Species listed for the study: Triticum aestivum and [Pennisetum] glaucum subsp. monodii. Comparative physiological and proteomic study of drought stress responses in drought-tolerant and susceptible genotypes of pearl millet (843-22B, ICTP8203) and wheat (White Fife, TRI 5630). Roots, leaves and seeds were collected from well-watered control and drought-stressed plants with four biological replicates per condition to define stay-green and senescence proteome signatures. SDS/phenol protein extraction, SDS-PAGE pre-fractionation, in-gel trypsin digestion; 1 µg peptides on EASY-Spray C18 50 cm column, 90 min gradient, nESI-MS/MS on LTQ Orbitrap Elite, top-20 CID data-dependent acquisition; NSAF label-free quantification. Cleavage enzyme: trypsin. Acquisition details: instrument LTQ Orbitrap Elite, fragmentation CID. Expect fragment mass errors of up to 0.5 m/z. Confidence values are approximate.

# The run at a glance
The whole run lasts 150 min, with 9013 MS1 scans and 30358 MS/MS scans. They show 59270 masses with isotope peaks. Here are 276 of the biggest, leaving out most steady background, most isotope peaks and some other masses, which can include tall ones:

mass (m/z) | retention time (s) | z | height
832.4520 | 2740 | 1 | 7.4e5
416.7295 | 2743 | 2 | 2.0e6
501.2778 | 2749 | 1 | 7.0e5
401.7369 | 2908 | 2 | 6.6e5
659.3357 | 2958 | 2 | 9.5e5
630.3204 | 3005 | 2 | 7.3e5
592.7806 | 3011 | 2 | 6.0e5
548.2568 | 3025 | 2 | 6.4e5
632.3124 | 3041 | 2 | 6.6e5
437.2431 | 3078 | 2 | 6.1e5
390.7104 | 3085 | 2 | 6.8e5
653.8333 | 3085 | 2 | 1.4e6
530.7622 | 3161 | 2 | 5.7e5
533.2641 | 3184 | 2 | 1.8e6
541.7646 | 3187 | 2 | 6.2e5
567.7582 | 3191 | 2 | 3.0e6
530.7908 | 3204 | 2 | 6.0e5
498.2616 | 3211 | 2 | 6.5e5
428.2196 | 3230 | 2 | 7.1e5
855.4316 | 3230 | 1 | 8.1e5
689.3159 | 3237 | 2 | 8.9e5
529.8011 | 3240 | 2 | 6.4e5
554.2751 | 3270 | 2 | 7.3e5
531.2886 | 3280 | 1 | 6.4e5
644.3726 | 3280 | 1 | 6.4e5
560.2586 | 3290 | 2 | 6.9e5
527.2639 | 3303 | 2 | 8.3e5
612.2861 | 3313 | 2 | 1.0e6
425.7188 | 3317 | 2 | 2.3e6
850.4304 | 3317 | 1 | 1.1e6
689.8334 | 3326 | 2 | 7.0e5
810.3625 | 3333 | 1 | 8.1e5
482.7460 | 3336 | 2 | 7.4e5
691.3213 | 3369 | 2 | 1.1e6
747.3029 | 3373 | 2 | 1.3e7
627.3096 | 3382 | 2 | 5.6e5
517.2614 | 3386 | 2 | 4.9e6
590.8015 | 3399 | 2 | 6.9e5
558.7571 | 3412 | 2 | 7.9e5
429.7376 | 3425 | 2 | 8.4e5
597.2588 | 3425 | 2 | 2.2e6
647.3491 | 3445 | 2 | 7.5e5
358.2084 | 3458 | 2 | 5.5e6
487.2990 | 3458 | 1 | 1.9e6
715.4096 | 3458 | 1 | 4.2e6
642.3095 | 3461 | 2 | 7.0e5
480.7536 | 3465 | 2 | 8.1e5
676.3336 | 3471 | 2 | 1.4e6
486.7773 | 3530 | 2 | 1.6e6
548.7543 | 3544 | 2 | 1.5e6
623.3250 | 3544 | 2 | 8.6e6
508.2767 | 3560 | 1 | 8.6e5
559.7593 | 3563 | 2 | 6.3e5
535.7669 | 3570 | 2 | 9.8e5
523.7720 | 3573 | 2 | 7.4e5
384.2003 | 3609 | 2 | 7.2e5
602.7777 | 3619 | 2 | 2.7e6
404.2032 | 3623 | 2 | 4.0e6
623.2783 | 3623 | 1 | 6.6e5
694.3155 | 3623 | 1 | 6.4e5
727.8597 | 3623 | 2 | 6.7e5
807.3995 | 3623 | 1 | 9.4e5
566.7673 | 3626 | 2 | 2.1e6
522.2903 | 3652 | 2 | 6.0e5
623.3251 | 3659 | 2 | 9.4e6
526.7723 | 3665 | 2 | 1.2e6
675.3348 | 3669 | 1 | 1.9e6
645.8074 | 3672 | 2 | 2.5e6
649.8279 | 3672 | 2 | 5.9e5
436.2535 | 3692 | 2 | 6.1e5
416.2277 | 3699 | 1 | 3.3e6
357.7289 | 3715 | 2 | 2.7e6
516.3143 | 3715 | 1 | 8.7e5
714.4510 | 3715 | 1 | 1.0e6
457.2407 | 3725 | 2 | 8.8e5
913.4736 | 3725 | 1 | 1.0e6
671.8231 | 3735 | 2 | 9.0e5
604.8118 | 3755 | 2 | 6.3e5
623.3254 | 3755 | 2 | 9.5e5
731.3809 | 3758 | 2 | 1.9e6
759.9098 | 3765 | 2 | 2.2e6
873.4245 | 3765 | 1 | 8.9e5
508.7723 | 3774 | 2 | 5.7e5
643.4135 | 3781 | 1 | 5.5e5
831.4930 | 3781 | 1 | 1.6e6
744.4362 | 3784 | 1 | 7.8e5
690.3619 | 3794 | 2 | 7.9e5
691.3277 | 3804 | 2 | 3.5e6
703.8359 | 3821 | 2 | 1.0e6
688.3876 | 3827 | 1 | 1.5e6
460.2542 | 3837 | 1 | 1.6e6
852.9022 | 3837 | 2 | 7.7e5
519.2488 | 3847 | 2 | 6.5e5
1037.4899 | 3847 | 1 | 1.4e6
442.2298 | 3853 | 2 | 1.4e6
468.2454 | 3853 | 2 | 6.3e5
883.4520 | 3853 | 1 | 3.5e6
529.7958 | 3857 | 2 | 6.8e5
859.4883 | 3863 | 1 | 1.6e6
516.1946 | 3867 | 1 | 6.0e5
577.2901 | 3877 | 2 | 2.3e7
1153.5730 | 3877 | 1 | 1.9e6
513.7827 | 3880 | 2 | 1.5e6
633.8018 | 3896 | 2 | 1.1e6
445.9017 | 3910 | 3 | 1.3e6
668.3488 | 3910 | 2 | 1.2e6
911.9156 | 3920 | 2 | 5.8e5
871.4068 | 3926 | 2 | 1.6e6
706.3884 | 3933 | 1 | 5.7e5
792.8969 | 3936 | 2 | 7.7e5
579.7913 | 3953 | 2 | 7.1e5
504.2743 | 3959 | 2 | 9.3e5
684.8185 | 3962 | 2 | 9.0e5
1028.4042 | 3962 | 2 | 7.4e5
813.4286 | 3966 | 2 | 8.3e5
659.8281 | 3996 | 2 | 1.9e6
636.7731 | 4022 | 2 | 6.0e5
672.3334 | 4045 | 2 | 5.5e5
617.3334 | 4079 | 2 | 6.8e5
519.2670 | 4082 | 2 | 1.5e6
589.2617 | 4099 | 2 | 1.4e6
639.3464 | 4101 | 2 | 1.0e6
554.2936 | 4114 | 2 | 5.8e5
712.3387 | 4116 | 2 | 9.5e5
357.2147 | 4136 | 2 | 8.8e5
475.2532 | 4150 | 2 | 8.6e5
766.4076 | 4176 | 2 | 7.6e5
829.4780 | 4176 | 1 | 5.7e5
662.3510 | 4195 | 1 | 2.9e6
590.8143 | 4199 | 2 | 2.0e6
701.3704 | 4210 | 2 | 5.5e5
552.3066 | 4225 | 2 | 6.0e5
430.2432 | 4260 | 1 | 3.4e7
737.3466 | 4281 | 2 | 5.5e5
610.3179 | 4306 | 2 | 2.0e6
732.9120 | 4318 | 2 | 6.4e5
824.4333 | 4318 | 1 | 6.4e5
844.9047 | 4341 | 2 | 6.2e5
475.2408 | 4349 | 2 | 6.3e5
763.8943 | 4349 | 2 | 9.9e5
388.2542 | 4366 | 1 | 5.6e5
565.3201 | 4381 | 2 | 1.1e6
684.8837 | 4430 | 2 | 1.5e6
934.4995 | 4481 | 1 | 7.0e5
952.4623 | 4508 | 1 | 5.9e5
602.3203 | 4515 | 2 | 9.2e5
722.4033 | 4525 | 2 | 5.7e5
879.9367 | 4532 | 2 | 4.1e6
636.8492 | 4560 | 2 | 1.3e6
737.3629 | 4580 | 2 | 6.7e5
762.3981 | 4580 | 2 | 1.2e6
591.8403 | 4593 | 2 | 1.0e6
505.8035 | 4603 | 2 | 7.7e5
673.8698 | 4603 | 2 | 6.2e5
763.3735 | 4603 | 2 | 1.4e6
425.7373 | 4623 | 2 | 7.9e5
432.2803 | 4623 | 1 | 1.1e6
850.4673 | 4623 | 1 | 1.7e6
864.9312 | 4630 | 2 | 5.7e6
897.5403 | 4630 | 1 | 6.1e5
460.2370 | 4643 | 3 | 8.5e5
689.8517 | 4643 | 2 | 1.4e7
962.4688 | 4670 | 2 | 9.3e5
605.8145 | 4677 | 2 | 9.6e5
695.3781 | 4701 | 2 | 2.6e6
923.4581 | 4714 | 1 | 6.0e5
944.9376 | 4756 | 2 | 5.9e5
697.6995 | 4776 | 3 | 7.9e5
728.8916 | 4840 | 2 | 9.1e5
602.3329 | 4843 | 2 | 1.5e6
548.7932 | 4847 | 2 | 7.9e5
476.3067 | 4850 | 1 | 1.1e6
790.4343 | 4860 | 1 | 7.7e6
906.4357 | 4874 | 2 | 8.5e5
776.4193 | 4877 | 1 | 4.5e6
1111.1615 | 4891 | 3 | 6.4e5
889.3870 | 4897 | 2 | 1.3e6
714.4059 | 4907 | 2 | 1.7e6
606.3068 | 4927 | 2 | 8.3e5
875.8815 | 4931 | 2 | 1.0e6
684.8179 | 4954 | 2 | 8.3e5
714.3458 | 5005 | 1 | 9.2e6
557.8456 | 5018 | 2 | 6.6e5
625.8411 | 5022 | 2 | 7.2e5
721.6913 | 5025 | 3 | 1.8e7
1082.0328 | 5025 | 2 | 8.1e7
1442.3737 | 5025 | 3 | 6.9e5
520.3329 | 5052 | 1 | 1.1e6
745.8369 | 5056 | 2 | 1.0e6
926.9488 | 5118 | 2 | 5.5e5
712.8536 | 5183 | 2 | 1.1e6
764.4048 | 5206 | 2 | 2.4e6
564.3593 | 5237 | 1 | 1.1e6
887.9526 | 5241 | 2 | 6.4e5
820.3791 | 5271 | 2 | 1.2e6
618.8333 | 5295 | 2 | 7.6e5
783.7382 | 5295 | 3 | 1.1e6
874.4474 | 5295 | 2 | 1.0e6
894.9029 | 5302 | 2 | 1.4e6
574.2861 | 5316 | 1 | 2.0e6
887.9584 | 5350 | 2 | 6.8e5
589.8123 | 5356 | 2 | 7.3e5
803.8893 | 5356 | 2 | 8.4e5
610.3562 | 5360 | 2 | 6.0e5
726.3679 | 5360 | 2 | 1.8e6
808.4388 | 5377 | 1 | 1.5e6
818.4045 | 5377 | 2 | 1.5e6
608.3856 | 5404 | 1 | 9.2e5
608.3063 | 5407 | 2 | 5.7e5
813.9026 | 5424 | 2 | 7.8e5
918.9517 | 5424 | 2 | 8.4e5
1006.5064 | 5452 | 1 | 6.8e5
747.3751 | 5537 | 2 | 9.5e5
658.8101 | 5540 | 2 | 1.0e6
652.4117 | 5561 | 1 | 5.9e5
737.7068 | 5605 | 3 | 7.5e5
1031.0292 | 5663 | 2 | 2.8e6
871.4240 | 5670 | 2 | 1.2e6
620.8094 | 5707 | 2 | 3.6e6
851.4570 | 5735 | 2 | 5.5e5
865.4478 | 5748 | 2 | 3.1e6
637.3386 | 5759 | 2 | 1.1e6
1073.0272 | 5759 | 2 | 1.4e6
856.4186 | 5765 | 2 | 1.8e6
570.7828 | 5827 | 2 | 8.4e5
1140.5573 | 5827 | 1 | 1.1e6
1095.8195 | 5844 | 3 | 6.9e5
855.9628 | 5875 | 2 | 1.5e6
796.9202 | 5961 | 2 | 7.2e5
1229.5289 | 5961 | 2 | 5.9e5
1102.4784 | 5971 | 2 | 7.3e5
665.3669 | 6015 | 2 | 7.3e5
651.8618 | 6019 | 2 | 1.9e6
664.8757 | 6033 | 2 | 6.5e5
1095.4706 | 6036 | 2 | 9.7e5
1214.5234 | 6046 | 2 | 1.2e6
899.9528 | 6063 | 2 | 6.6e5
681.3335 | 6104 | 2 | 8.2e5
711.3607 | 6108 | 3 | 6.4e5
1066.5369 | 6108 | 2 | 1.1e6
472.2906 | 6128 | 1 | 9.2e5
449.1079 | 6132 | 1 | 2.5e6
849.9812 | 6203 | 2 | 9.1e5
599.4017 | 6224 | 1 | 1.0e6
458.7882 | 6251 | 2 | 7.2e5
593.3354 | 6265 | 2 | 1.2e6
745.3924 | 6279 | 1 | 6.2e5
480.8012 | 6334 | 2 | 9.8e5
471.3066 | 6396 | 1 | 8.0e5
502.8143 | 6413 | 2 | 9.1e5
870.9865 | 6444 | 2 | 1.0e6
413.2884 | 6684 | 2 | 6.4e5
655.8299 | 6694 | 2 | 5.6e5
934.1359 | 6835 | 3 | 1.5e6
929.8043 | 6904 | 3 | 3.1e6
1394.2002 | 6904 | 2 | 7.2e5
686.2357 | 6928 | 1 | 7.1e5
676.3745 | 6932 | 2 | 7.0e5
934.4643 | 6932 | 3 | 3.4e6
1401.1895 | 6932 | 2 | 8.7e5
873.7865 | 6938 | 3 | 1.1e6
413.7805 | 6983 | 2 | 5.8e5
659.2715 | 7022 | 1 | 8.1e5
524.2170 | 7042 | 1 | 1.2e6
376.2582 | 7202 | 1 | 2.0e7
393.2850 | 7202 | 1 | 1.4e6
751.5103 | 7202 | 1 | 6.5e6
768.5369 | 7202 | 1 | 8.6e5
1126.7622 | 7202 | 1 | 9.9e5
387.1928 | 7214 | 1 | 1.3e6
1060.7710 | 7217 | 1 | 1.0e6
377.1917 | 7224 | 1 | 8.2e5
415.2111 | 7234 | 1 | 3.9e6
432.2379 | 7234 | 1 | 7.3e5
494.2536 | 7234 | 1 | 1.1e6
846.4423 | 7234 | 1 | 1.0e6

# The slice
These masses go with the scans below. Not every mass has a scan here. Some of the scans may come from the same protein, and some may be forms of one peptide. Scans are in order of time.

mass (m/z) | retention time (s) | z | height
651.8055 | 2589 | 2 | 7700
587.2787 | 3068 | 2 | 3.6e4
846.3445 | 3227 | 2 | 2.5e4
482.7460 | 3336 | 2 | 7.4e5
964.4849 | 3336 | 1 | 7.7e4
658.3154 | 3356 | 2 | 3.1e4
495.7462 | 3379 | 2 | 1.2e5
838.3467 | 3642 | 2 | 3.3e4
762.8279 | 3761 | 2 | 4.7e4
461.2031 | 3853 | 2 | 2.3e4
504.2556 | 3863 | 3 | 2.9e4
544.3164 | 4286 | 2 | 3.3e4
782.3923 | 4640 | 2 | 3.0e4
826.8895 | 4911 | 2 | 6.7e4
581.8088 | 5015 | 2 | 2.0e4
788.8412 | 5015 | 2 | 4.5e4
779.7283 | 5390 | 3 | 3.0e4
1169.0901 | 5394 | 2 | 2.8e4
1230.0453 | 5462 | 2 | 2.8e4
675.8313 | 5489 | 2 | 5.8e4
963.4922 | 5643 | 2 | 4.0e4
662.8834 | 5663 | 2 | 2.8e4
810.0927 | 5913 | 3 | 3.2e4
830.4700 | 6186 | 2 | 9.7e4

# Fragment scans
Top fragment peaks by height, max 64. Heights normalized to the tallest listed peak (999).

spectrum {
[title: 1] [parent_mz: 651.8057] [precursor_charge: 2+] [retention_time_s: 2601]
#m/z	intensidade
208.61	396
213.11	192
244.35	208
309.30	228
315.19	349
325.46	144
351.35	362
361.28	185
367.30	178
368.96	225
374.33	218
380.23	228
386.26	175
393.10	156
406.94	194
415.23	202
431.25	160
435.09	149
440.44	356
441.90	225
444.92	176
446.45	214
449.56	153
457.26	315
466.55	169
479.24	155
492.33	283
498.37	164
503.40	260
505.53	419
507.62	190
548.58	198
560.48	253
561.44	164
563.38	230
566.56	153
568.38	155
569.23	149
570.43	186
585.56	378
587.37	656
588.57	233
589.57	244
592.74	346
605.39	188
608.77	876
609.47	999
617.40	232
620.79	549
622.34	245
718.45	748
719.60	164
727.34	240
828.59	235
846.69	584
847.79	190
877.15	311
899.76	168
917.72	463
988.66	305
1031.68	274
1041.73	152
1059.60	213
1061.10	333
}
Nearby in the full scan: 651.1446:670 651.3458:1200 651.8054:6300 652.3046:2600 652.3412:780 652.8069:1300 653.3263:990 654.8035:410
Peak assignments: 244.35 = b2; 315.19 = b3; 374.33 = y4; 386.26 = b4; 457.26 = b5; 503.40 = y5; 560.48 = y6; 568.38 = b6-NH3; 585.56 = b6; 718.45 = y8; 719.60 = y8 isotope; 828.59 = y9-H2O; 846.69 = y9; 847.79 = y9 isotope; 917.72 = y10; 988.66 = y11; 1059.60 = y12
Suggested sequence: DQAAAQASGEGAAR (confident, 99%)
Source protein: RNA helicase (CFC21_006607, A0A9R1DC90, Triticum aestivum)

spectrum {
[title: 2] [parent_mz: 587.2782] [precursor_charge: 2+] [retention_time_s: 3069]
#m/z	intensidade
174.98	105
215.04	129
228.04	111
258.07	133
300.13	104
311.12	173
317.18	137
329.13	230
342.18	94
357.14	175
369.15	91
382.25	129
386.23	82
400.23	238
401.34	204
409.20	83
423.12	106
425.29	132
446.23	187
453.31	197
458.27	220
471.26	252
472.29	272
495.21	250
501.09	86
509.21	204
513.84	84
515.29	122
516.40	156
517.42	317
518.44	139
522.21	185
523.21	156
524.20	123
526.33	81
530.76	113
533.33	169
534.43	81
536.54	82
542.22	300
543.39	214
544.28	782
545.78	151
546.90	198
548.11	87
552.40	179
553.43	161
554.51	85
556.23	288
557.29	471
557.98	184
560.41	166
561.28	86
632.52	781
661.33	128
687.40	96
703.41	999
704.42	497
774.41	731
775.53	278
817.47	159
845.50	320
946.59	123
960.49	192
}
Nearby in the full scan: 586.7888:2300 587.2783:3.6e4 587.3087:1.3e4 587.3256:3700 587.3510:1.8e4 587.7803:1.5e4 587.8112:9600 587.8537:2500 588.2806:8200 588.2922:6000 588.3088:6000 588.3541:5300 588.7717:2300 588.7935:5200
Peak assignments: 258.07 = b3; 311.12 = b4-H2O; 317.18 = y3; 329.13 = b4; 382.25 = b5-H2O; 400.23 = b5; 446.23 = y4; 453.31 = b6-H2O; 471.26 = b6; 517.42 = y5; 518.44 = y5 isotope; 542.22 = b7; 632.52 = y6; 703.41 = y7; 704.42 = y7 isotope; 774.41 = y8; 775.53 = y8 isotope; 845.50 = y9
Suggested sequence: ADAAAAADAEAAR (confident, 99%)
Source protein: SHSP domain-containing protein (A0A3B6JL36, Triticum aestivum)

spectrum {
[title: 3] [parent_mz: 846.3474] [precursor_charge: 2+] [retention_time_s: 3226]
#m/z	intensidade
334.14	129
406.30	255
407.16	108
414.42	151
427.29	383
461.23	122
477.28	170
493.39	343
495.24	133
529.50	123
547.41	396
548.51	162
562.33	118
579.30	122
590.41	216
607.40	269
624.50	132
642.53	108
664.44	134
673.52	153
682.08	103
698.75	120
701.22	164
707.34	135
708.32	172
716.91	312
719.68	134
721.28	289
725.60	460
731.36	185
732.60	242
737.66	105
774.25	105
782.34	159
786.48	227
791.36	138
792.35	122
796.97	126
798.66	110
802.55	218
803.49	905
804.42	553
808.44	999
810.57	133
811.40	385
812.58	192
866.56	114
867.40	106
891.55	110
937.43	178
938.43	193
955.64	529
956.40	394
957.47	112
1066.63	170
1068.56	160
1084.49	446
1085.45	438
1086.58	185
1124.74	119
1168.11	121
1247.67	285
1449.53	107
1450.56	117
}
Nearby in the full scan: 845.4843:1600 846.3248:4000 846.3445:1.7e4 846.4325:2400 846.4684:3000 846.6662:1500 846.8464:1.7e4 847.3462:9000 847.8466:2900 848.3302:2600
Peak assignments: 406.30 = y4; 427.29 = b4-H2O; 493.39 = y5; 590.41 = b5-H2O or y6-NH3; 607.40 = y6; 624.50 = y11++; 682.08 = y12++; 721.28 = y7; 725.60 = y13++; 791.36 = y8-NH3; 808.44 = y8; 937.43 = y9-H2O; 938.43 = y9-NH3; 955.64 = y9; 1068.56 = b9-NH3; 1084.49 = y10; 1247.67 = y11; 1449.53 = y13; 1450.56 = y13 isotope
Suggested sequence: EISDYEM(+15.99)SNNSGSSR (confident, 99%)
Source protein: Glucose-6-phosphate 1-dehydrogenase (CAMPLR22A2D_LOCUS3442, A0A7H4LJP1, Triticum aestivum)

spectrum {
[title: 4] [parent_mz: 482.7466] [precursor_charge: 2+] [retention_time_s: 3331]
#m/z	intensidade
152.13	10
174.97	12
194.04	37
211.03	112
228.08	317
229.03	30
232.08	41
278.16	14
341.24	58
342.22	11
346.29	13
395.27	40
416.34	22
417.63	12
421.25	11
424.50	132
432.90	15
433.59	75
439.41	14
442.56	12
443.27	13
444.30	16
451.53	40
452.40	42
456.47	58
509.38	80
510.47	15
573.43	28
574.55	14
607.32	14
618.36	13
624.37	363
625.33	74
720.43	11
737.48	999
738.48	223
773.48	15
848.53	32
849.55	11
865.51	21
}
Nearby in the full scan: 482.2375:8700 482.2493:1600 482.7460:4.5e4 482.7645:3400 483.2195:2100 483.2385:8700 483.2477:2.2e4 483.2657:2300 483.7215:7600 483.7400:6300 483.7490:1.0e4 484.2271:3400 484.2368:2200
Peak assignments: 211.03 = b2-NH3; 228.08 = b2; 232.08 = y2; 341.24 = b3; 395.27 = y3; 424.50 = y7-H2O++; 433.59 = y7++; 456.47 = b4; 509.38 = y4; 510.47 = y4 isotope; 624.37 = y5; 625.33 = y5 isotope; 737.48 = y6; 738.48 = y6 isotope; 848.53 = y7-NH3; 849.55 = y7-NH3 isotope; 865.51 = y7
Suggested sequence: VQIDNYGR (confident, 99%)
Source protein: SHSP domain-containing protein (A0A3B6JL36, Triticum aestivum)

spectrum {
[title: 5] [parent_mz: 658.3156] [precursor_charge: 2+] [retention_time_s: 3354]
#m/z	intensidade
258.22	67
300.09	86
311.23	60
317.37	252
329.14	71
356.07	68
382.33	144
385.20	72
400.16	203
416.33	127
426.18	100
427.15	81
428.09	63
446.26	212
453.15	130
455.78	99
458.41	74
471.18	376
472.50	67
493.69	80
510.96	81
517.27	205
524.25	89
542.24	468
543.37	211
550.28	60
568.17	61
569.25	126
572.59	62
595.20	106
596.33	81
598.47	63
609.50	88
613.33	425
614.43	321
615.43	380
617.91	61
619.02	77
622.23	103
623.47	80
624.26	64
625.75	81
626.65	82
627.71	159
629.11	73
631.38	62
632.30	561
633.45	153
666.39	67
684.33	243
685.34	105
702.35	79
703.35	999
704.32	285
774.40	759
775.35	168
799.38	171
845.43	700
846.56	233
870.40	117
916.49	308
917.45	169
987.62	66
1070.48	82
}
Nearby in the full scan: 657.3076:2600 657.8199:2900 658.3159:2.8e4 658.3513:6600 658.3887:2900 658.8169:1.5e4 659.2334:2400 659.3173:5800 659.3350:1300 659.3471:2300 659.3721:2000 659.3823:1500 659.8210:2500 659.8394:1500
Against scan 2, the neutral mass is about 142.07 Da heavier. Shared peaks include that scan's y4, y5, y6, y7, y8 and y9. Moved by the same mass: that scan's b3 to 400.16 (b5 here), b4 to 471.18 (b6 here), b5 to 542.24 (b7 here), b6 to 613.33 (b8 here), b7 to 684.33 (b9 here).
Peak assignments: 311.23 = b4-H2O; 329.14 = b4; 400.16 = b5; 446.26 = y4; 453.15 = b6-H2O; 471.18 = b6; 517.27 = y5; 524.25 = b7-H2O; 542.24 = b7; 543.37 = b7 isotope; 595.20 = b8-H2O; 613.33 = b8; 632.30 = y6; 633.45 = y6 isotope; 666.39 = b9-H2O; 684.33 = b9; 703.35 = y7; 704.32 = y7 isotope; 774.40 = y8; 775.35 = y8 isotope; 799.38 = b10; 845.43 = y9; 846.56 = y9 isotope; 870.40 = b11; 916.49 = y10; 917.45 = y10 isotope; 987.62 = y11; 1070.48 = b13
Suggested sequence: AAADAAAAADAEAAR (confident, 99%)
Source protein: SHSP domain-containing protein (A0A3B6JL36, Triticum aestivum)

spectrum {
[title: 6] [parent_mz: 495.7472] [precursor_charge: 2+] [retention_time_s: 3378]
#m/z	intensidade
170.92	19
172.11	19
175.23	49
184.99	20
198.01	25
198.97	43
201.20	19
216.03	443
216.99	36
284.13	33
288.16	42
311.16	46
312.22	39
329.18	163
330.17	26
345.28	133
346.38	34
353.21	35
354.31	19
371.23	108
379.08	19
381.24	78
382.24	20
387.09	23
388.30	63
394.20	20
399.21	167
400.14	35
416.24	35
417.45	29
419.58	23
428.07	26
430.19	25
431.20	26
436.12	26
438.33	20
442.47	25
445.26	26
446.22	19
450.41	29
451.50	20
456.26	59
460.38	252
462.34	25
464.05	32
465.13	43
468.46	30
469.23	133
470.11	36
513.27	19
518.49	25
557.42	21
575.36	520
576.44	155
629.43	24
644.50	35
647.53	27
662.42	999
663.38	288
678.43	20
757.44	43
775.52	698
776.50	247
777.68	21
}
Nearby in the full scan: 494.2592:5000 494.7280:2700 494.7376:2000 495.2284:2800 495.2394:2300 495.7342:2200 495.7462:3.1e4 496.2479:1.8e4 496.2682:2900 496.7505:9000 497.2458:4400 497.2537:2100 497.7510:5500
Peak assignments: 175.23 = y1; 216.03 = b2; 311.16 = b3-H2O; 329.18 = b3; 345.28 = y3; 399.21 = b4-NH3; 400.14 = b4-NH3 isotope; 416.24 = b4; 460.38 = y4; 557.42 = y5-H2O; 575.36 = y5; 576.44 = y5 isotope; 662.42 = y6; 663.38 = y6 isotope; 757.44 = y7-H2O; 775.52 = y7; 776.50 = y7 isotope
Suggested sequence: TNLSDDGLR (confident, 99%)
Source protein: Glucose-6-phosphate 1-dehydrogenase (CAMPLR22A2D_LOCUS3442, A0A7H4LJP1, Triticum aestivum)

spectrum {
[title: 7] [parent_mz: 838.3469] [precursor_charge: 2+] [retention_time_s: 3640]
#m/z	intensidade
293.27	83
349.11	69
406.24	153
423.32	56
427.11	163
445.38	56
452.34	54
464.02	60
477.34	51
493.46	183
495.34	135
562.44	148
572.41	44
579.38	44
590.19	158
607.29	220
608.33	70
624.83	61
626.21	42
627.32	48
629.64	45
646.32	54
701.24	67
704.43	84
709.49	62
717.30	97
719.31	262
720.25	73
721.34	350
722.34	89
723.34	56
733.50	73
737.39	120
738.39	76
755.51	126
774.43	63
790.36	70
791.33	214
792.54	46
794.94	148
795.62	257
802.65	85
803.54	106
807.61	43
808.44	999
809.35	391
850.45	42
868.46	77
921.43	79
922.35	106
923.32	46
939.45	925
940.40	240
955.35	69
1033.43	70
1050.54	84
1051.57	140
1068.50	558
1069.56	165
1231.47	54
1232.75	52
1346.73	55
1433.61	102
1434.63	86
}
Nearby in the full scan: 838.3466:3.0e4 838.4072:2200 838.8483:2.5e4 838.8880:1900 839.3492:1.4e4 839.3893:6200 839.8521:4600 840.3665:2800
Relative to scan 3, this peptide measures about 16.00 Da lighter. The peaks in common include scan 3's y4, y5, y6, y7 and y8. Shifted by that mass, divided by the ion's charge: scan 3's y9 to 939.45, y10 to 1068.50, y11 to 1231.47, y13 to 1433.61, y13++ to 717.30.
Peak assignments: 349.11 = y3; 406.24 = y4; 427.11 = b4-H2O; 445.38 = b4; 493.46 = y5; 590.19 = b5-H2O or y6-NH3; 607.29 = y6; 608.33 = b5; 704.43 = y7-NH3; 709.49 = a6; 717.30 = y13++; 719.31 = b6-H2O; 720.25 = b6-H2O isotope; 721.34 = y7; 722.34 = y7 isotope; 737.39 = b6; 790.36 = y8-H2O; 791.33 = y8-NH3; 808.44 = y8; 809.35 = y8 isotope; 850.45 = b7-H2O; 868.46 = b7; 921.43 = y9-H2O; 922.35 = y9-NH3; 923.32 = y9-NH3 isotope; 939.45 = y9; 940.40 = y9 isotope; 955.35 = b8; 1050.54 = y10-H2O; 1051.57 = b9-H2O or y10-NH3; 1068.50 = y10; 1231.47 = y11; 1346.73 = y12; 1433.61 = y13; 1434.63 = y13 isotope
Suggested sequence: EISDYEMSNNSGSSR (confident, 99%)
Source protein: Glucose-6-phosphate 1-dehydrogenase (CAMPLR22A2D_LOCUS3442, A0A7H4LJP1, Triticum aestivum)

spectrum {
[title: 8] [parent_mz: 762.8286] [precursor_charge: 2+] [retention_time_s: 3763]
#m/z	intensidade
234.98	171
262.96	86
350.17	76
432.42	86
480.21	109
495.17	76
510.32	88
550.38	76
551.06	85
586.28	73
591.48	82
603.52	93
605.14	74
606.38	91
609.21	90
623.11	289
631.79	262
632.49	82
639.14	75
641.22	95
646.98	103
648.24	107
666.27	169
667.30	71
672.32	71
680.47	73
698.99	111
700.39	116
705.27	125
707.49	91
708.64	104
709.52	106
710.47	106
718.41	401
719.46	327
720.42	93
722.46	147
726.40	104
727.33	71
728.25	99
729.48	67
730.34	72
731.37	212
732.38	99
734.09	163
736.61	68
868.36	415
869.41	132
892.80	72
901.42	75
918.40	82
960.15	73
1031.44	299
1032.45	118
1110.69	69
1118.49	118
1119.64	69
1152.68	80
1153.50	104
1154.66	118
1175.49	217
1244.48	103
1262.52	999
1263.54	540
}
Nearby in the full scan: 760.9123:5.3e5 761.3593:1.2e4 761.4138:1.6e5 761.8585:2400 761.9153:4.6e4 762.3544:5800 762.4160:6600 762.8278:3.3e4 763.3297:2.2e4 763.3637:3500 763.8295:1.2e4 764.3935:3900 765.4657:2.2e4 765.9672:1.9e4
Peak assignments: 350.17 = b3; 480.21 = y4; 609.21 = y5; 631.79 = y12++; 639.14 = b6-H2O; 666.27 = y6; 667.30 = y6 isotope; 672.32 = y13-H2O++; 868.36 = y8; 869.41 = y8 isotope; 1031.44 = y9; 1032.45 = y9 isotope; 1118.49 = y10; 1119.64 = y10 isotope; 1175.49 = y11; 1244.48 = y12-H2O; 1262.52 = y12; 1263.54 = y12 isotope
Suggested sequence: YVSGSYDSGEGFEK (confident, 99%)
Source protein: Glucose-6-phosphate 1-dehydrogenase (CAMPLR22A2D_LOCUS3442, A0A7H4LJP1, Triticum aestivum)

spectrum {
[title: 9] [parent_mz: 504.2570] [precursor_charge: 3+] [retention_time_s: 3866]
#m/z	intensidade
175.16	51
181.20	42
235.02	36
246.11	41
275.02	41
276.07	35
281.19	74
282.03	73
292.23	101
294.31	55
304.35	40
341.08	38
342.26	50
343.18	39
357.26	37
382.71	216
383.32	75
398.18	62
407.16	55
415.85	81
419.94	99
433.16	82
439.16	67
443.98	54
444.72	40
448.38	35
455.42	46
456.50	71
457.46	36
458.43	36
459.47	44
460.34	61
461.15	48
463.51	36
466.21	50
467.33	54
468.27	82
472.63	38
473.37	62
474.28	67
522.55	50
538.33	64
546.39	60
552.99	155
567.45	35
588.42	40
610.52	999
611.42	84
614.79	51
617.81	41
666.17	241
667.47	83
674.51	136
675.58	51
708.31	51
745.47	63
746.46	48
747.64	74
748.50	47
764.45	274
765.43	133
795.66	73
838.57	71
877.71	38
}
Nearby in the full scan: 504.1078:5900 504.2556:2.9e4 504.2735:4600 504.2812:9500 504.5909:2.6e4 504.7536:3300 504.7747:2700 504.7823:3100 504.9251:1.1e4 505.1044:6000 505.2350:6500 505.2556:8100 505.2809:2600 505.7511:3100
Peak assignments: 175.16 = y1; 292.23 = b2; 382.71 = y6++; 407.16 = b3; 467.33 = y3; 538.33 = y4; 552.99 = y9++; 610.52 = y10++; 667.47 = y5; 674.51 = y11++; 764.45 = y6; 765.43 = y6 isotope
Suggested sequence: YQDVKIPEAYER (confident, 99%)
Source protein: Glucose-6-phosphate 1-dehydrogenase (CAMPLR22A2D_LOCUS3442, A0A7H4LJP1, Triticum aestivum)

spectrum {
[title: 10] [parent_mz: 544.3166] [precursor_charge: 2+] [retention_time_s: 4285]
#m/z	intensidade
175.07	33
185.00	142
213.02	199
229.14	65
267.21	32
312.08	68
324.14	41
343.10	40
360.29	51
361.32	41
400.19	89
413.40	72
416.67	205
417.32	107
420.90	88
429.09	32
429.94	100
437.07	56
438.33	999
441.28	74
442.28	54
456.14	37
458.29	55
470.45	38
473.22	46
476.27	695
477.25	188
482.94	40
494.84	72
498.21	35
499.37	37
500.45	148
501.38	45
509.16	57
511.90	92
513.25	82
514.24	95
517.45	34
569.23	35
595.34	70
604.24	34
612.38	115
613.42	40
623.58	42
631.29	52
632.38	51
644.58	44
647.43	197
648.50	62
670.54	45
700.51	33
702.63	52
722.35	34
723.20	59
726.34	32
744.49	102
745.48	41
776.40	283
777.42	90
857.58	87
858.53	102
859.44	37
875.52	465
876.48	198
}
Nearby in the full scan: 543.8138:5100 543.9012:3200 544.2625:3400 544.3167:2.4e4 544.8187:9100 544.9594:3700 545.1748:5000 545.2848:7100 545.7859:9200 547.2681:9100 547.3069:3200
Peak assignments: 175.07 = y1; 213.02 = b2; 438.33 = y7++; 441.28 = b4; 458.29 = y4-H2O; 476.27 = y4; 477.25 = y4 isotope; 595.34 = b5-NH3; 612.38 = b5; 613.42 = b5 isotope; 647.43 = y5; 648.50 = y5 isotope; 776.40 = y6; 777.42 = y6 isotope; 858.53 = y7-NH3; 859.44 = y7-NH3 isotope; 875.52 = y7; 876.48 = y7 isotope
Suggested sequence: VIVEK(+43.01)PFGR (probable, 90%)
Source protein: Glucose-6-phosphate 1-dehydrogenase (CAMPLR22A2D_LOCUS3442, A0A7H4LJP1, Triticum aestivum)

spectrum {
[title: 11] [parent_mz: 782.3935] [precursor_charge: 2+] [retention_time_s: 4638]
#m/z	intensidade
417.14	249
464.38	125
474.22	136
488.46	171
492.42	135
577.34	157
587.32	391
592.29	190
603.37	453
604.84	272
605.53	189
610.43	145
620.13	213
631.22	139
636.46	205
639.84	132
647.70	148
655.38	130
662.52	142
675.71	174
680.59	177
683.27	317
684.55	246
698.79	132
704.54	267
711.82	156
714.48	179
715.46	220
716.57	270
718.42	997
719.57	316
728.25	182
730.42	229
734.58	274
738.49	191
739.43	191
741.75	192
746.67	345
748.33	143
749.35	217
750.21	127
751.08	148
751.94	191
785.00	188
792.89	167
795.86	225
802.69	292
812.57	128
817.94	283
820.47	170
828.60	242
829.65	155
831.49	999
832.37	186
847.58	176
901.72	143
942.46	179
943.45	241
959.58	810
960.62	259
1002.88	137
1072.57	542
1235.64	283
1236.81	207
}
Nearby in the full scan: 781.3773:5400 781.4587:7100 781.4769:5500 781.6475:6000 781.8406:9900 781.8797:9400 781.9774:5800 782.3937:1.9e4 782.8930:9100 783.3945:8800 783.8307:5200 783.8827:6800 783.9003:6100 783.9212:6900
Peak assignments: 417.14 = y3; 464.38 = a5; 474.22 = b5-H2O; 488.46 = y4; 492.42 = b5; 577.34 = a6; 587.32 = b6-H2O; 603.37 = y5; 605.53 = b6; 715.46 = b7-H2O; 718.42 = y6; 719.57 = y6 isotope; 828.60 = b8-H2O; 829.65 = b8-H2O isotope; 831.49 = y7; 832.37 = y7 isotope; 943.45 = b9-H2O; 959.58 = y8; 960.62 = y8 isotope; 1072.57 = y9; 1235.64 = y10; 1236.81 = y10 isotope
Suggested sequence: GGTLYLQLDDANQR (confident, 99%)
Source protein: Uncharacterized protein (LOC123078119, A0A3B6GV42, Triticum aestivum)

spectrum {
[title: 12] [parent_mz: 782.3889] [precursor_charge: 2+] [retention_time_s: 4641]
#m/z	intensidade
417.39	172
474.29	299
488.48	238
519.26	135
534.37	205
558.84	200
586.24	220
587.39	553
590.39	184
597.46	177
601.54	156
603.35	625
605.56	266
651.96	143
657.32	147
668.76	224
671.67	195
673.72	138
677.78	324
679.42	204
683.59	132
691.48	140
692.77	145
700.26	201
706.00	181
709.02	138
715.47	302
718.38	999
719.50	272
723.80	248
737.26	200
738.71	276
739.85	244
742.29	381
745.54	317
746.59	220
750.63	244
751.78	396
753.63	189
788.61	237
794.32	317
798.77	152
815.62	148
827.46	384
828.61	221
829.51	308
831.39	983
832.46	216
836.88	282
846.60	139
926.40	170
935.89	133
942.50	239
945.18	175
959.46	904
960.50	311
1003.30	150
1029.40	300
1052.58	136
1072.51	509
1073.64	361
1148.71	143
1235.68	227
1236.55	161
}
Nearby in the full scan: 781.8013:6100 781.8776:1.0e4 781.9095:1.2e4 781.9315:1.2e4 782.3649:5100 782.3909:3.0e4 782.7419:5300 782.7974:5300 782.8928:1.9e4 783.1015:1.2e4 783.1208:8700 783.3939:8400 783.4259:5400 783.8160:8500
Same precursor as scan 11 and at about the same time. The peaks in common include scan 11's y3, y5, y6, y7, y8, y9 and y10.
Peak assignments: 417.39 = y3; 474.29 = b5-H2O; 586.24 = y5-NH3; 587.39 = b6-H2O; 603.35 = y5; 718.38 = y6; 719.50 = y6 isotope; 829.51 = b8-NH3; 831.39 = y7; 832.46 = y7 isotope; 846.60 = b8; 942.50 = y8-NH3; 959.46 = y8; 960.50 = y8 isotope; 1072.51 = y9; 1073.64 = y9 isotope; 1235.68 = y10; 1236.55 = y10 isotope
Suggested sequence: GGTLYLQLDDANQR (confident, 99%)
Source protein: Uncharacterized protein (LOC123078119, A0A3B6GV42, Triticum aestivum)

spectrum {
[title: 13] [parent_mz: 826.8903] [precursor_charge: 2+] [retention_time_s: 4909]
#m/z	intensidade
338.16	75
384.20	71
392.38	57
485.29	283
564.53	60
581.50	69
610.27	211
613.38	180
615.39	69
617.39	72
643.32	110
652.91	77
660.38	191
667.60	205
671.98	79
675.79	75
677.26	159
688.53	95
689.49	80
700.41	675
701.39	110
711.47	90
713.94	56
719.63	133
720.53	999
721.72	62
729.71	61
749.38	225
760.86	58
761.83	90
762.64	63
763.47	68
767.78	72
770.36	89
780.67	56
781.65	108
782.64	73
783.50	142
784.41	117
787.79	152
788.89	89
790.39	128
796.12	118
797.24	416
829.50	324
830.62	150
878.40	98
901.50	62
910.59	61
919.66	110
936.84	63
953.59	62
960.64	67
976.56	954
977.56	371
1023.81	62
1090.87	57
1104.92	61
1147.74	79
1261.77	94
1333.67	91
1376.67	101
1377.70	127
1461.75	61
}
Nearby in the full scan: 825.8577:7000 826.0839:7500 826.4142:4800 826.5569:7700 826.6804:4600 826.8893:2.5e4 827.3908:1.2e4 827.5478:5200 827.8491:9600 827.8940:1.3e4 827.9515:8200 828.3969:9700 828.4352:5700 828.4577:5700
Peak assignments: 338.16 = y2; 392.38 = b3; 485.29 = y3; 613.38 = y4; 660.38 = b5-NH3; 677.26 = b5; 700.41 = y5; 701.39 = y5 isotope; 770.36 = y11++; 829.50 = y6; 830.62 = y6 isotope; 953.59 = b7; 976.56 = y7; 977.56 = y7 isotope; 1147.74 = y8; 1261.77 = y9; 1376.67 = y10; 1461.75 = b11-NH3
Suggested sequence: IYDNK(+43.01)FESQFYR (probable, 90%)
Source protein: tripeptidyl-peptidase II (LOC123145014, A0A3B6QIX7, Triticum aestivum)

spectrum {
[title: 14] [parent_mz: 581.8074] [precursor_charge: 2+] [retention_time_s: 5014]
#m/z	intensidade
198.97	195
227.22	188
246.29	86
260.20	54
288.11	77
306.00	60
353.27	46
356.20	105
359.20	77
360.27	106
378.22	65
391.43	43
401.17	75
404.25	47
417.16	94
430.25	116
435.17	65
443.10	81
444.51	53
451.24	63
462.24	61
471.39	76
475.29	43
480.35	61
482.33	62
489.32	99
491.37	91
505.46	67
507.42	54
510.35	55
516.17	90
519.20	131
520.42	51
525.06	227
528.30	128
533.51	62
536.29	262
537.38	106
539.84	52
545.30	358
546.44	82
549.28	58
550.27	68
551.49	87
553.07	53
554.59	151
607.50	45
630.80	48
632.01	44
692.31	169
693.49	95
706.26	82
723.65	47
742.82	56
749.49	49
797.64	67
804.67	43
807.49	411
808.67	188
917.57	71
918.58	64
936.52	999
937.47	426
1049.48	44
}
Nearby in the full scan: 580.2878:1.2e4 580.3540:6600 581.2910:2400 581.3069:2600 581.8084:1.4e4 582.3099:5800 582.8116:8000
Peak assignments: 227.22 = b2; 246.29 = y2; 356.20 = b3; 359.20 = y3; 404.25 = y7++; 430.25 = y4; 471.39 = b4; 528.30 = y5-NH3; 545.30 = y5; 546.44 = y5 isotope; 692.31 = y6; 693.49 = y6 isotope; 807.49 = y7; 808.67 = y7 isotope; 917.57 = b8; 936.52 = y8; 937.47 = y8 isotope; 1049.48 = y9
Suggested sequence: ILEDFDAIAR (confident, 99%)
Source protein: Mediator of RNA polymerase II transcription subunit 8 (CFC21_079224, A0A9R1HZ37, Triticum aestivum)

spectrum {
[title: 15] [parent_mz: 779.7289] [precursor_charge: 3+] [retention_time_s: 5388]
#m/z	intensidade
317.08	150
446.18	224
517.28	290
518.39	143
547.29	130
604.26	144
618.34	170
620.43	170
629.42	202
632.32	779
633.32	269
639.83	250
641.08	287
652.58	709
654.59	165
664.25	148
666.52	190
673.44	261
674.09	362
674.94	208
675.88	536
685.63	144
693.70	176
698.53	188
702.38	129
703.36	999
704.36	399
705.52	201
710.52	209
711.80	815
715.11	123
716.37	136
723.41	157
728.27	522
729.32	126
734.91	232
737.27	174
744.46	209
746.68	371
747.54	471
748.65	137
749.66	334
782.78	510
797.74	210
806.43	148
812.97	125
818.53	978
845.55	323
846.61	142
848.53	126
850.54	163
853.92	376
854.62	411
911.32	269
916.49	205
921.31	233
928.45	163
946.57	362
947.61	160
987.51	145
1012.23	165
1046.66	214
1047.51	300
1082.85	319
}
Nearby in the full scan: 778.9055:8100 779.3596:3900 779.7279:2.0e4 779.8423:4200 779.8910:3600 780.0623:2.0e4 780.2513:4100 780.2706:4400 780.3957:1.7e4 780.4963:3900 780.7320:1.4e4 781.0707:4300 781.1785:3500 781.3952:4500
Compared with scan 5, the neutral mass is about 1021.55 Da heavier. Recurring here: scan 5's y4, y5, y6, y7, y9, y10 and y11.
Peak assignments: 446.18 = y4; 517.28 = y5; 547.29 = b10++; 618.34 = b12++; 632.32 = y6; 633.32 = y6 isotope; 675.88 = b13++; 703.36 = y7; 704.36 = y7 isotope; 711.80 = b14++; 746.68 = b15++; 782.78 = b16++; 845.55 = y9; 846.61 = y9 isotope; 853.92 = b18++; 911.32 = b19++; 916.49 = y10; 946.57 = b20++; 987.51 = y11; 1046.66 = b22++
Suggested sequence: LTPLVDDPK(+43.01)AAADAAAAADAEAAR (likely, 70%) or (+43.01)-LTPLVDDPKAAADAAAAADAEAAR (unlikely, 10%)
The site of the modification is ambiguous.
Source protein: SHSP domain-containing protein (A0A3B6JL36, Triticum aestivum)

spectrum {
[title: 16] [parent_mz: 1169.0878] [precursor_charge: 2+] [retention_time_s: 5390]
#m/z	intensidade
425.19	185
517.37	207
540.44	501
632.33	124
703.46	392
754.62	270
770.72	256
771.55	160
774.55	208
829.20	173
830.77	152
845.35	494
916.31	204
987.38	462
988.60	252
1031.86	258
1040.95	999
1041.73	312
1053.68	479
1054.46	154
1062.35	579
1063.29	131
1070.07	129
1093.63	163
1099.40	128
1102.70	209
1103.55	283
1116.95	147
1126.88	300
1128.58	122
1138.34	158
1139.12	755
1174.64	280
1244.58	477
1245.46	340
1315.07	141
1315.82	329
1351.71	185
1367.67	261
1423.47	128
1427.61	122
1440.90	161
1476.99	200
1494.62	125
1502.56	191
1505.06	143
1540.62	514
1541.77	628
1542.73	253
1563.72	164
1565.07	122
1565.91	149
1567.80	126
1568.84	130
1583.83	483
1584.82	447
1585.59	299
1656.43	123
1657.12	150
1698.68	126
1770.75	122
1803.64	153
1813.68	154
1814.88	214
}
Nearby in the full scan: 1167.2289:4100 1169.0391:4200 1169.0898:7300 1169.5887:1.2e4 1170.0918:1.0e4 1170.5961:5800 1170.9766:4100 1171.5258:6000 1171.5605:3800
Relative to scan 5, this peptide measures about 1021.54 Da heavier. Shared peaks include that scan's y5, y6, y7, y8, y9, y10 and y11. Moved by the same mass: that scan's b7 to 1563.72 (b16 here).
Peak assignments: 425.19 = b4; 517.37 = y5; 632.33 = y6; 703.46 = y7; 754.62 = b7; 774.55 = y8; 845.35 = y9; 916.31 = y10; 987.38 = y11; 1062.35 = y22++; 1093.63 = b10; 1102.70 = y12; 1244.58 = y14; 1245.46 = y14 isotope; 1315.82 = y15; 1563.72 = b16; 1565.91 = y17-H2O; 1583.83 = y17; 1584.82 = y17 isotope; 1698.68 = y18; 1813.68 = y19; 1814.88 = y19 isotope
Suggested sequence: LTPLVDDPK(+43.01)AAADAAAAADAEAAR (likely, 70%)
Source protein: SHSP domain-containing protein (A0A3B6JL36, Triticum aestivum), if the peptide is right

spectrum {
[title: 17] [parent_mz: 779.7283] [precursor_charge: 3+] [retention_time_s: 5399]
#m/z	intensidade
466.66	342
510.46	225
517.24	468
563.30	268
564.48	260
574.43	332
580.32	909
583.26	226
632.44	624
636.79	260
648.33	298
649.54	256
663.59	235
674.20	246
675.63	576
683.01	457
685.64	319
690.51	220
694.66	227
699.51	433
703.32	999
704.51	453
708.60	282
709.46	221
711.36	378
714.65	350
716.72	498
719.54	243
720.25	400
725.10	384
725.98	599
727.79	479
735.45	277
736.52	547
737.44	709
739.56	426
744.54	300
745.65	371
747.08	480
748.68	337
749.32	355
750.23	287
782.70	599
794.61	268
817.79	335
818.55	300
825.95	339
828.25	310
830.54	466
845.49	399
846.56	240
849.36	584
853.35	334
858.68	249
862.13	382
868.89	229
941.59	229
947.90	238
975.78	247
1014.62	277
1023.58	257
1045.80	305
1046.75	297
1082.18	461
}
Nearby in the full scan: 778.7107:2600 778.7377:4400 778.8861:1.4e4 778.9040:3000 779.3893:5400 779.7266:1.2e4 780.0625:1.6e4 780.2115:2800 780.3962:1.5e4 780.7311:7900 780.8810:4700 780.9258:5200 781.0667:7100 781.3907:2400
Peak assignments: 517.24 = y5; 632.44 = y6; 703.32 = y7; 704.51 = y7 isotope; 708.60 = y22+++; 711.36 = b14++; 747.08 = b15++; 782.70 = b16++; 845.49 = y9; 846.56 = y9 isotope; 853.35 = b18++; 1082.18 = b23++
Suggested sequence: LTPLVDDPK(+43.01)AAADAAAAADAEAAR (unlikely, 35%)
Source protein: SHSP domain-containing protein (A0A3B6JL36, Triticum aestivum), if the peptide is right

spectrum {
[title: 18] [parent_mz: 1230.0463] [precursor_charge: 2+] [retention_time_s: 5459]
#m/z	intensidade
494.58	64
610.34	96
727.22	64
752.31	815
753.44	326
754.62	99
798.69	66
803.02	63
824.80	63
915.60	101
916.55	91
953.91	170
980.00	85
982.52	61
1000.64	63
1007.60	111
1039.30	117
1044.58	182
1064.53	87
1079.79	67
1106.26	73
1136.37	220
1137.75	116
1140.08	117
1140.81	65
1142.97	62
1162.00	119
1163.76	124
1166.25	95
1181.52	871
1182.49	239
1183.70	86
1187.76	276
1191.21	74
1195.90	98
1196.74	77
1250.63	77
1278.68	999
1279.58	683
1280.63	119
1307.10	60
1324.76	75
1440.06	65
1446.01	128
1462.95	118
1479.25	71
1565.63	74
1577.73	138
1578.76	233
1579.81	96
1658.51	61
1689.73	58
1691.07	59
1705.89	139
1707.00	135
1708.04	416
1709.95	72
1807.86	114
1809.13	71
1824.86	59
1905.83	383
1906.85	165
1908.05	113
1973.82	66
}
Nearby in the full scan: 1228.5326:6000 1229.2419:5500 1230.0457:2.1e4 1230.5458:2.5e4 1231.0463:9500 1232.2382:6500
Peak assignments: none made
Suggested sequence: unknown

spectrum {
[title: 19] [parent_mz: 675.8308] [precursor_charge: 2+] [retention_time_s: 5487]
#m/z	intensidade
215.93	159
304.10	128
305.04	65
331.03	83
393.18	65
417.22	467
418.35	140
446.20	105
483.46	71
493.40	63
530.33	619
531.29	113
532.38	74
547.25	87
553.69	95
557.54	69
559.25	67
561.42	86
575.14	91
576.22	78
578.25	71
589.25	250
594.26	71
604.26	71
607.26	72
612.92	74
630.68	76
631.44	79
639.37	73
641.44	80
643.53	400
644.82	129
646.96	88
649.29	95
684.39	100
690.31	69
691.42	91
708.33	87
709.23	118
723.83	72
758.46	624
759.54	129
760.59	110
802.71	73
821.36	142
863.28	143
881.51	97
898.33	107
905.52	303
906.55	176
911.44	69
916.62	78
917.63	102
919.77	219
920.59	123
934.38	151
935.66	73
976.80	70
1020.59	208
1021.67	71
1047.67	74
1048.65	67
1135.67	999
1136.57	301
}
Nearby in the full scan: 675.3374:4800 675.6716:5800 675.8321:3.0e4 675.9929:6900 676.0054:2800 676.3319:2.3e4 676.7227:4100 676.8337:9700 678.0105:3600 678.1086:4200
Peak assignments: 304.10 = y2; 331.03 = b3; 417.22 = y3; 418.35 = y3 isotope; 446.20 = b4; 530.33 = y4; 531.29 = y4 isotope; 559.25 = y9-H2O++; 575.14 = b5-H2O; 643.53 = y5; 690.31 = b6-H2O; 708.33 = b6; 758.46 = y6; 759.54 = y6 isotope; 821.36 = b7; 905.52 = y7; 906.55 = y7 isotope; 934.38 = b8; 1020.59 = y8; 1021.67 = y8 isotope; 1135.67 = y9; 1136.57 = y9 isotope
Suggested sequence: SQDDFDLLLER (confident, 99%)
Source protein: Alliinase C-terminal domain-containing protein (LOC101290614, A0A9R1FLE8, Triticum aestivum)

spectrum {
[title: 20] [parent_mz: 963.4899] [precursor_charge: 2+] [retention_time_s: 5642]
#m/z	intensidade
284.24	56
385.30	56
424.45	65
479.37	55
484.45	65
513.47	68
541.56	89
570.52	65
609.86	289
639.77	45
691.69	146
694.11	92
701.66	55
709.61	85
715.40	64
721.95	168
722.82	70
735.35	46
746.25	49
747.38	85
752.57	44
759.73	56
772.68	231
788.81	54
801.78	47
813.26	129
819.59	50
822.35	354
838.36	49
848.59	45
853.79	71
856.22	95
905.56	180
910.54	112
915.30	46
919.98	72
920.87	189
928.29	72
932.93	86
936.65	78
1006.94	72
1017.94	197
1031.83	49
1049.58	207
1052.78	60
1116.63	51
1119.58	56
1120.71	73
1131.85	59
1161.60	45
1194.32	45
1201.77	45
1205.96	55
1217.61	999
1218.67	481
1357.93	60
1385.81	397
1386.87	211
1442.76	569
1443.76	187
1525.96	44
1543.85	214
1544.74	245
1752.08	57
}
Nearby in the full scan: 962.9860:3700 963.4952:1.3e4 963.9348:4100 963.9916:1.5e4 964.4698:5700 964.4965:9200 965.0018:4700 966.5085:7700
Peak assignments: 284.24 = b3; 484.45 = b5; 513.47 = a6; 541.56 = b6; 570.52 = y4; 709.61 = b8; 721.95 = y14++; 772.68 = y15++; 813.26 = y16-H2O++; 822.35 = y16++; 848.59 = y6; 905.56 = y7; 1049.58 = y9; 1120.71 = y10; 1217.61 = y11; 1218.67 = y11 isotope; 1385.81 = y13; 1386.87 = y13 isotope; 1442.76 = y14; 1443.76 = y14 isotope; 1525.96 = y15-H2O; 1543.85 = y15; 1544.74 = y15 isotope; 1752.08 = b18
Suggested sequence: GLIVTGPAPAGSGYDFFTR (confident, 99%)
Source protein: Uncharacterized protein (LOC123078119, A0A3B6GV42, Triticum aestivum)

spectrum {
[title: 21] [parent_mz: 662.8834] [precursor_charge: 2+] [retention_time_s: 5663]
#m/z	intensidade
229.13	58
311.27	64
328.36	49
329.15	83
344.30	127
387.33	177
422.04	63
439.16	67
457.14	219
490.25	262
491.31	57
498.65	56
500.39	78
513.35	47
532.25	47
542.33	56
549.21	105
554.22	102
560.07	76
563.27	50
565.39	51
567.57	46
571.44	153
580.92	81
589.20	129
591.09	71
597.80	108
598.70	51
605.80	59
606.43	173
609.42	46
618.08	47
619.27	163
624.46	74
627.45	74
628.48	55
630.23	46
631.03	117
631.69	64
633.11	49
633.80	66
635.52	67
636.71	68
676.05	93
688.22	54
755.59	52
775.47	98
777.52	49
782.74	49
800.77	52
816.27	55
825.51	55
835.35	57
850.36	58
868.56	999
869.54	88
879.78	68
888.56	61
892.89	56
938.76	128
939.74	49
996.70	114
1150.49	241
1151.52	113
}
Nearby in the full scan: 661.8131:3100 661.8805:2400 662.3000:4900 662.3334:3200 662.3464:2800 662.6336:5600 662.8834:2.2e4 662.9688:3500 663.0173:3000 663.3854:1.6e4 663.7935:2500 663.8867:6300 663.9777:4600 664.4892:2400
Peak assignments: 311.27 = b3-H2O; 329.15 = b3; 387.33 = y3; 439.16 = b4-H2O; 457.14 = b4; 500.39 = y4; 554.22 = b5; 571.44 = y5; 606.43 = y11++; 825.51 = b8; 868.56 = y8; 869.54 = y8 isotope; 996.70 = y9
Suggested sequence: (+42.01)-ASQQPSLAILVR (confident, 99%)
Source protein: Eukaryotic translation initiation factor 2A (LOC123144759, A0A3B6PNT6, Triticum aestivum)

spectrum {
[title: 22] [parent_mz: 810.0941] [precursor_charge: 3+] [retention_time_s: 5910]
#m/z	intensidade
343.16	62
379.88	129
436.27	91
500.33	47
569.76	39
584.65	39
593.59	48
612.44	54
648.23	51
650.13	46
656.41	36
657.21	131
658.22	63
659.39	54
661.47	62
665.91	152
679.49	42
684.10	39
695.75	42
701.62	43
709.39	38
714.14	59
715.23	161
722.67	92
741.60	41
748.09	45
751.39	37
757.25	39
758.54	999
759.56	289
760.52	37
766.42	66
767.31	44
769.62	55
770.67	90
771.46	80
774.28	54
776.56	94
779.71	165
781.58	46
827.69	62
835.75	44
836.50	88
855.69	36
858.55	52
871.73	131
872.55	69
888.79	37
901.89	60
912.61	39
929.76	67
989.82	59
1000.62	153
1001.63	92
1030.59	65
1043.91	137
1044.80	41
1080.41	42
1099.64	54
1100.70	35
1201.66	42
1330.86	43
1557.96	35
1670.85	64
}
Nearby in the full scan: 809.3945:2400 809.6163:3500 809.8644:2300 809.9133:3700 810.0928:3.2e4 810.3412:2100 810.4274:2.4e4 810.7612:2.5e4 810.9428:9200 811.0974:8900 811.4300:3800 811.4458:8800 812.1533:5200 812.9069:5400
Peak assignments: none made
Suggested sequence: no confident match

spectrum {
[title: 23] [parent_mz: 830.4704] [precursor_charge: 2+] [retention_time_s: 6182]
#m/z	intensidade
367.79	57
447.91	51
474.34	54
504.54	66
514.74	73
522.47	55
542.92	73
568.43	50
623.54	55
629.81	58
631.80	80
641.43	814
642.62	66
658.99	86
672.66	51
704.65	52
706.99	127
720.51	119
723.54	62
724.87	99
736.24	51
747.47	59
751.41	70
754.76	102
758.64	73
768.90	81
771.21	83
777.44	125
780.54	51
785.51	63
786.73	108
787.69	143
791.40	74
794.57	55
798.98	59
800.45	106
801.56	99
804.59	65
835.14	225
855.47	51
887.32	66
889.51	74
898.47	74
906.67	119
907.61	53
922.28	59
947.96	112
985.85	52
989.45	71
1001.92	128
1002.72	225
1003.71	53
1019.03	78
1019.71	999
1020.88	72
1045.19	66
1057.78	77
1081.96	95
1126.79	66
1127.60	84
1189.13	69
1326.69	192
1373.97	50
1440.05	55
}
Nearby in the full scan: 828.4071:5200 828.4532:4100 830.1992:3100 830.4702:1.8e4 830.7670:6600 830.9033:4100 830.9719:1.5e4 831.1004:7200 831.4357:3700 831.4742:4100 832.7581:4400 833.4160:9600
Peak assignments: none made
Suggested sequence: unidentified

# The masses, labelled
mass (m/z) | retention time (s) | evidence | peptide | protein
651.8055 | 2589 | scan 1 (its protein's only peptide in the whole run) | DQAAAQASGEGAAR | RNA helicase (A0A9R1DC90) (rests on one peptide)
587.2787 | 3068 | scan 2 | ADAAAAADAEAAR | SHSP domain-containing protein (A0A3B6JL36)
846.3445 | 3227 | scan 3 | EISDYEM(+15.99)SNNSGSSR | Glucose-6-phosphate 1-dehydrogenase (A0A7H4LJP1)
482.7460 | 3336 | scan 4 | VQIDNYGR | SHSP domain-containing protein (A0A3B6JL36)
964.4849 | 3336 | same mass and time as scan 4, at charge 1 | VQIDNYGR | SHSP domain-containing protein (A0A3B6JL36)
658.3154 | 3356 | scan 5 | AAADAAAAADAEAAR | SHSP domain-containing protein (A0A3B6JL36)
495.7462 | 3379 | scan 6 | TNLSDDGLR | Glucose-6-phosphate 1-dehydrogenase (A0A7H4LJP1)
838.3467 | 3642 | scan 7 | EISDYEMSNNSGSSR | Glucose-6-phosphate 1-dehydrogenase (A0A7H4LJP1)
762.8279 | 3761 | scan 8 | YVSGSYDSGEGFEK | Glucose-6-phosphate 1-dehydrogenase (A0A7H4LJP1)
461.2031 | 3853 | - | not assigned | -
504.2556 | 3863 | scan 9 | YQDVKIPEAYER | Glucose-6-phosphate 1-dehydrogenase (A0A7H4LJP1)
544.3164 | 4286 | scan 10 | VIVEK(+43.01)PFGR | Glucose-6-phosphate 1-dehydrogenase (A0A7H4LJP1)
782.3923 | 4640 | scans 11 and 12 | GGTLYLQLDDANQR | Uncharacterized protein (A0A3B6GV42)
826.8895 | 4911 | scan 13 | IYDNK(+43.01)FESQFYR | tripeptidyl-peptidase II (A0A3B6QIX7)
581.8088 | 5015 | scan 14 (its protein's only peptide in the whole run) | ILEDFDAIAR | Mediator of RNA polymerase II transcription subunit 8 (A0A9R1HZ37) (rests on one peptide)
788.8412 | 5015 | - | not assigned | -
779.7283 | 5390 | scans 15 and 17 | LTPLVDDPK(+43.01)AAADAAAAADAEAAR (site uncertain) | SHSP domain-containing protein (A0A3B6JL36)
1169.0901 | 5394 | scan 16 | LTPLVDDPK(+43.01)AAADAAAAADAEAAR (uncertain) | SHSP domain-containing protein (A0A3B6JL36), if the peptide is right
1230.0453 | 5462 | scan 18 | not assigned | -
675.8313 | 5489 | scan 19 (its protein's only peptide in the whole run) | SQDDFDLLLER | Alliinase C-terminal domain-containing protein (A0A9R1FLE8) (rests on one peptide)
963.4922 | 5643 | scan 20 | GLIVTGPAPAGSGYDFFTR | Uncharacterized protein (A0A3B6GV42)
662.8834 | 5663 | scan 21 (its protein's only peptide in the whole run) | (+42.01)-ASQQPSLAILVR | Eukaryotic translation initiation factor 2A (A0A3B6PNT6) (rests on one peptide)
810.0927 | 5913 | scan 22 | not assigned | -
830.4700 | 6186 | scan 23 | not assigned | -

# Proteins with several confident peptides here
- Scans 2, 4, 5 and 15: 4 peptides of SHSP domain-containing protein (A0A3B6JL36, Triticum aestivum). These scans cover residues 39-46 and 95-118 of its 225 residues. Scans 16 and 17 may belong here too.
- Scans 3, 6, 7, 8, 9 and 10: 5 peptides of Glucose-6-phosphate 1-dehydrogenase (CAMPLR22A2D_LOCUS3442, A0A7H4LJP1, Triticum aestivum). These scans cover residues 118-126, 150-163, 167-181, 216-224 and 467-478 of its 554 residues.
- Scans 11, 12 and 20: 2 peptides of Uncharacterized protein (LOC123078119, A0A3B6GV42, Triticum aestivum). These scans cover residues 237-255 and 298-311 of its 328 residues.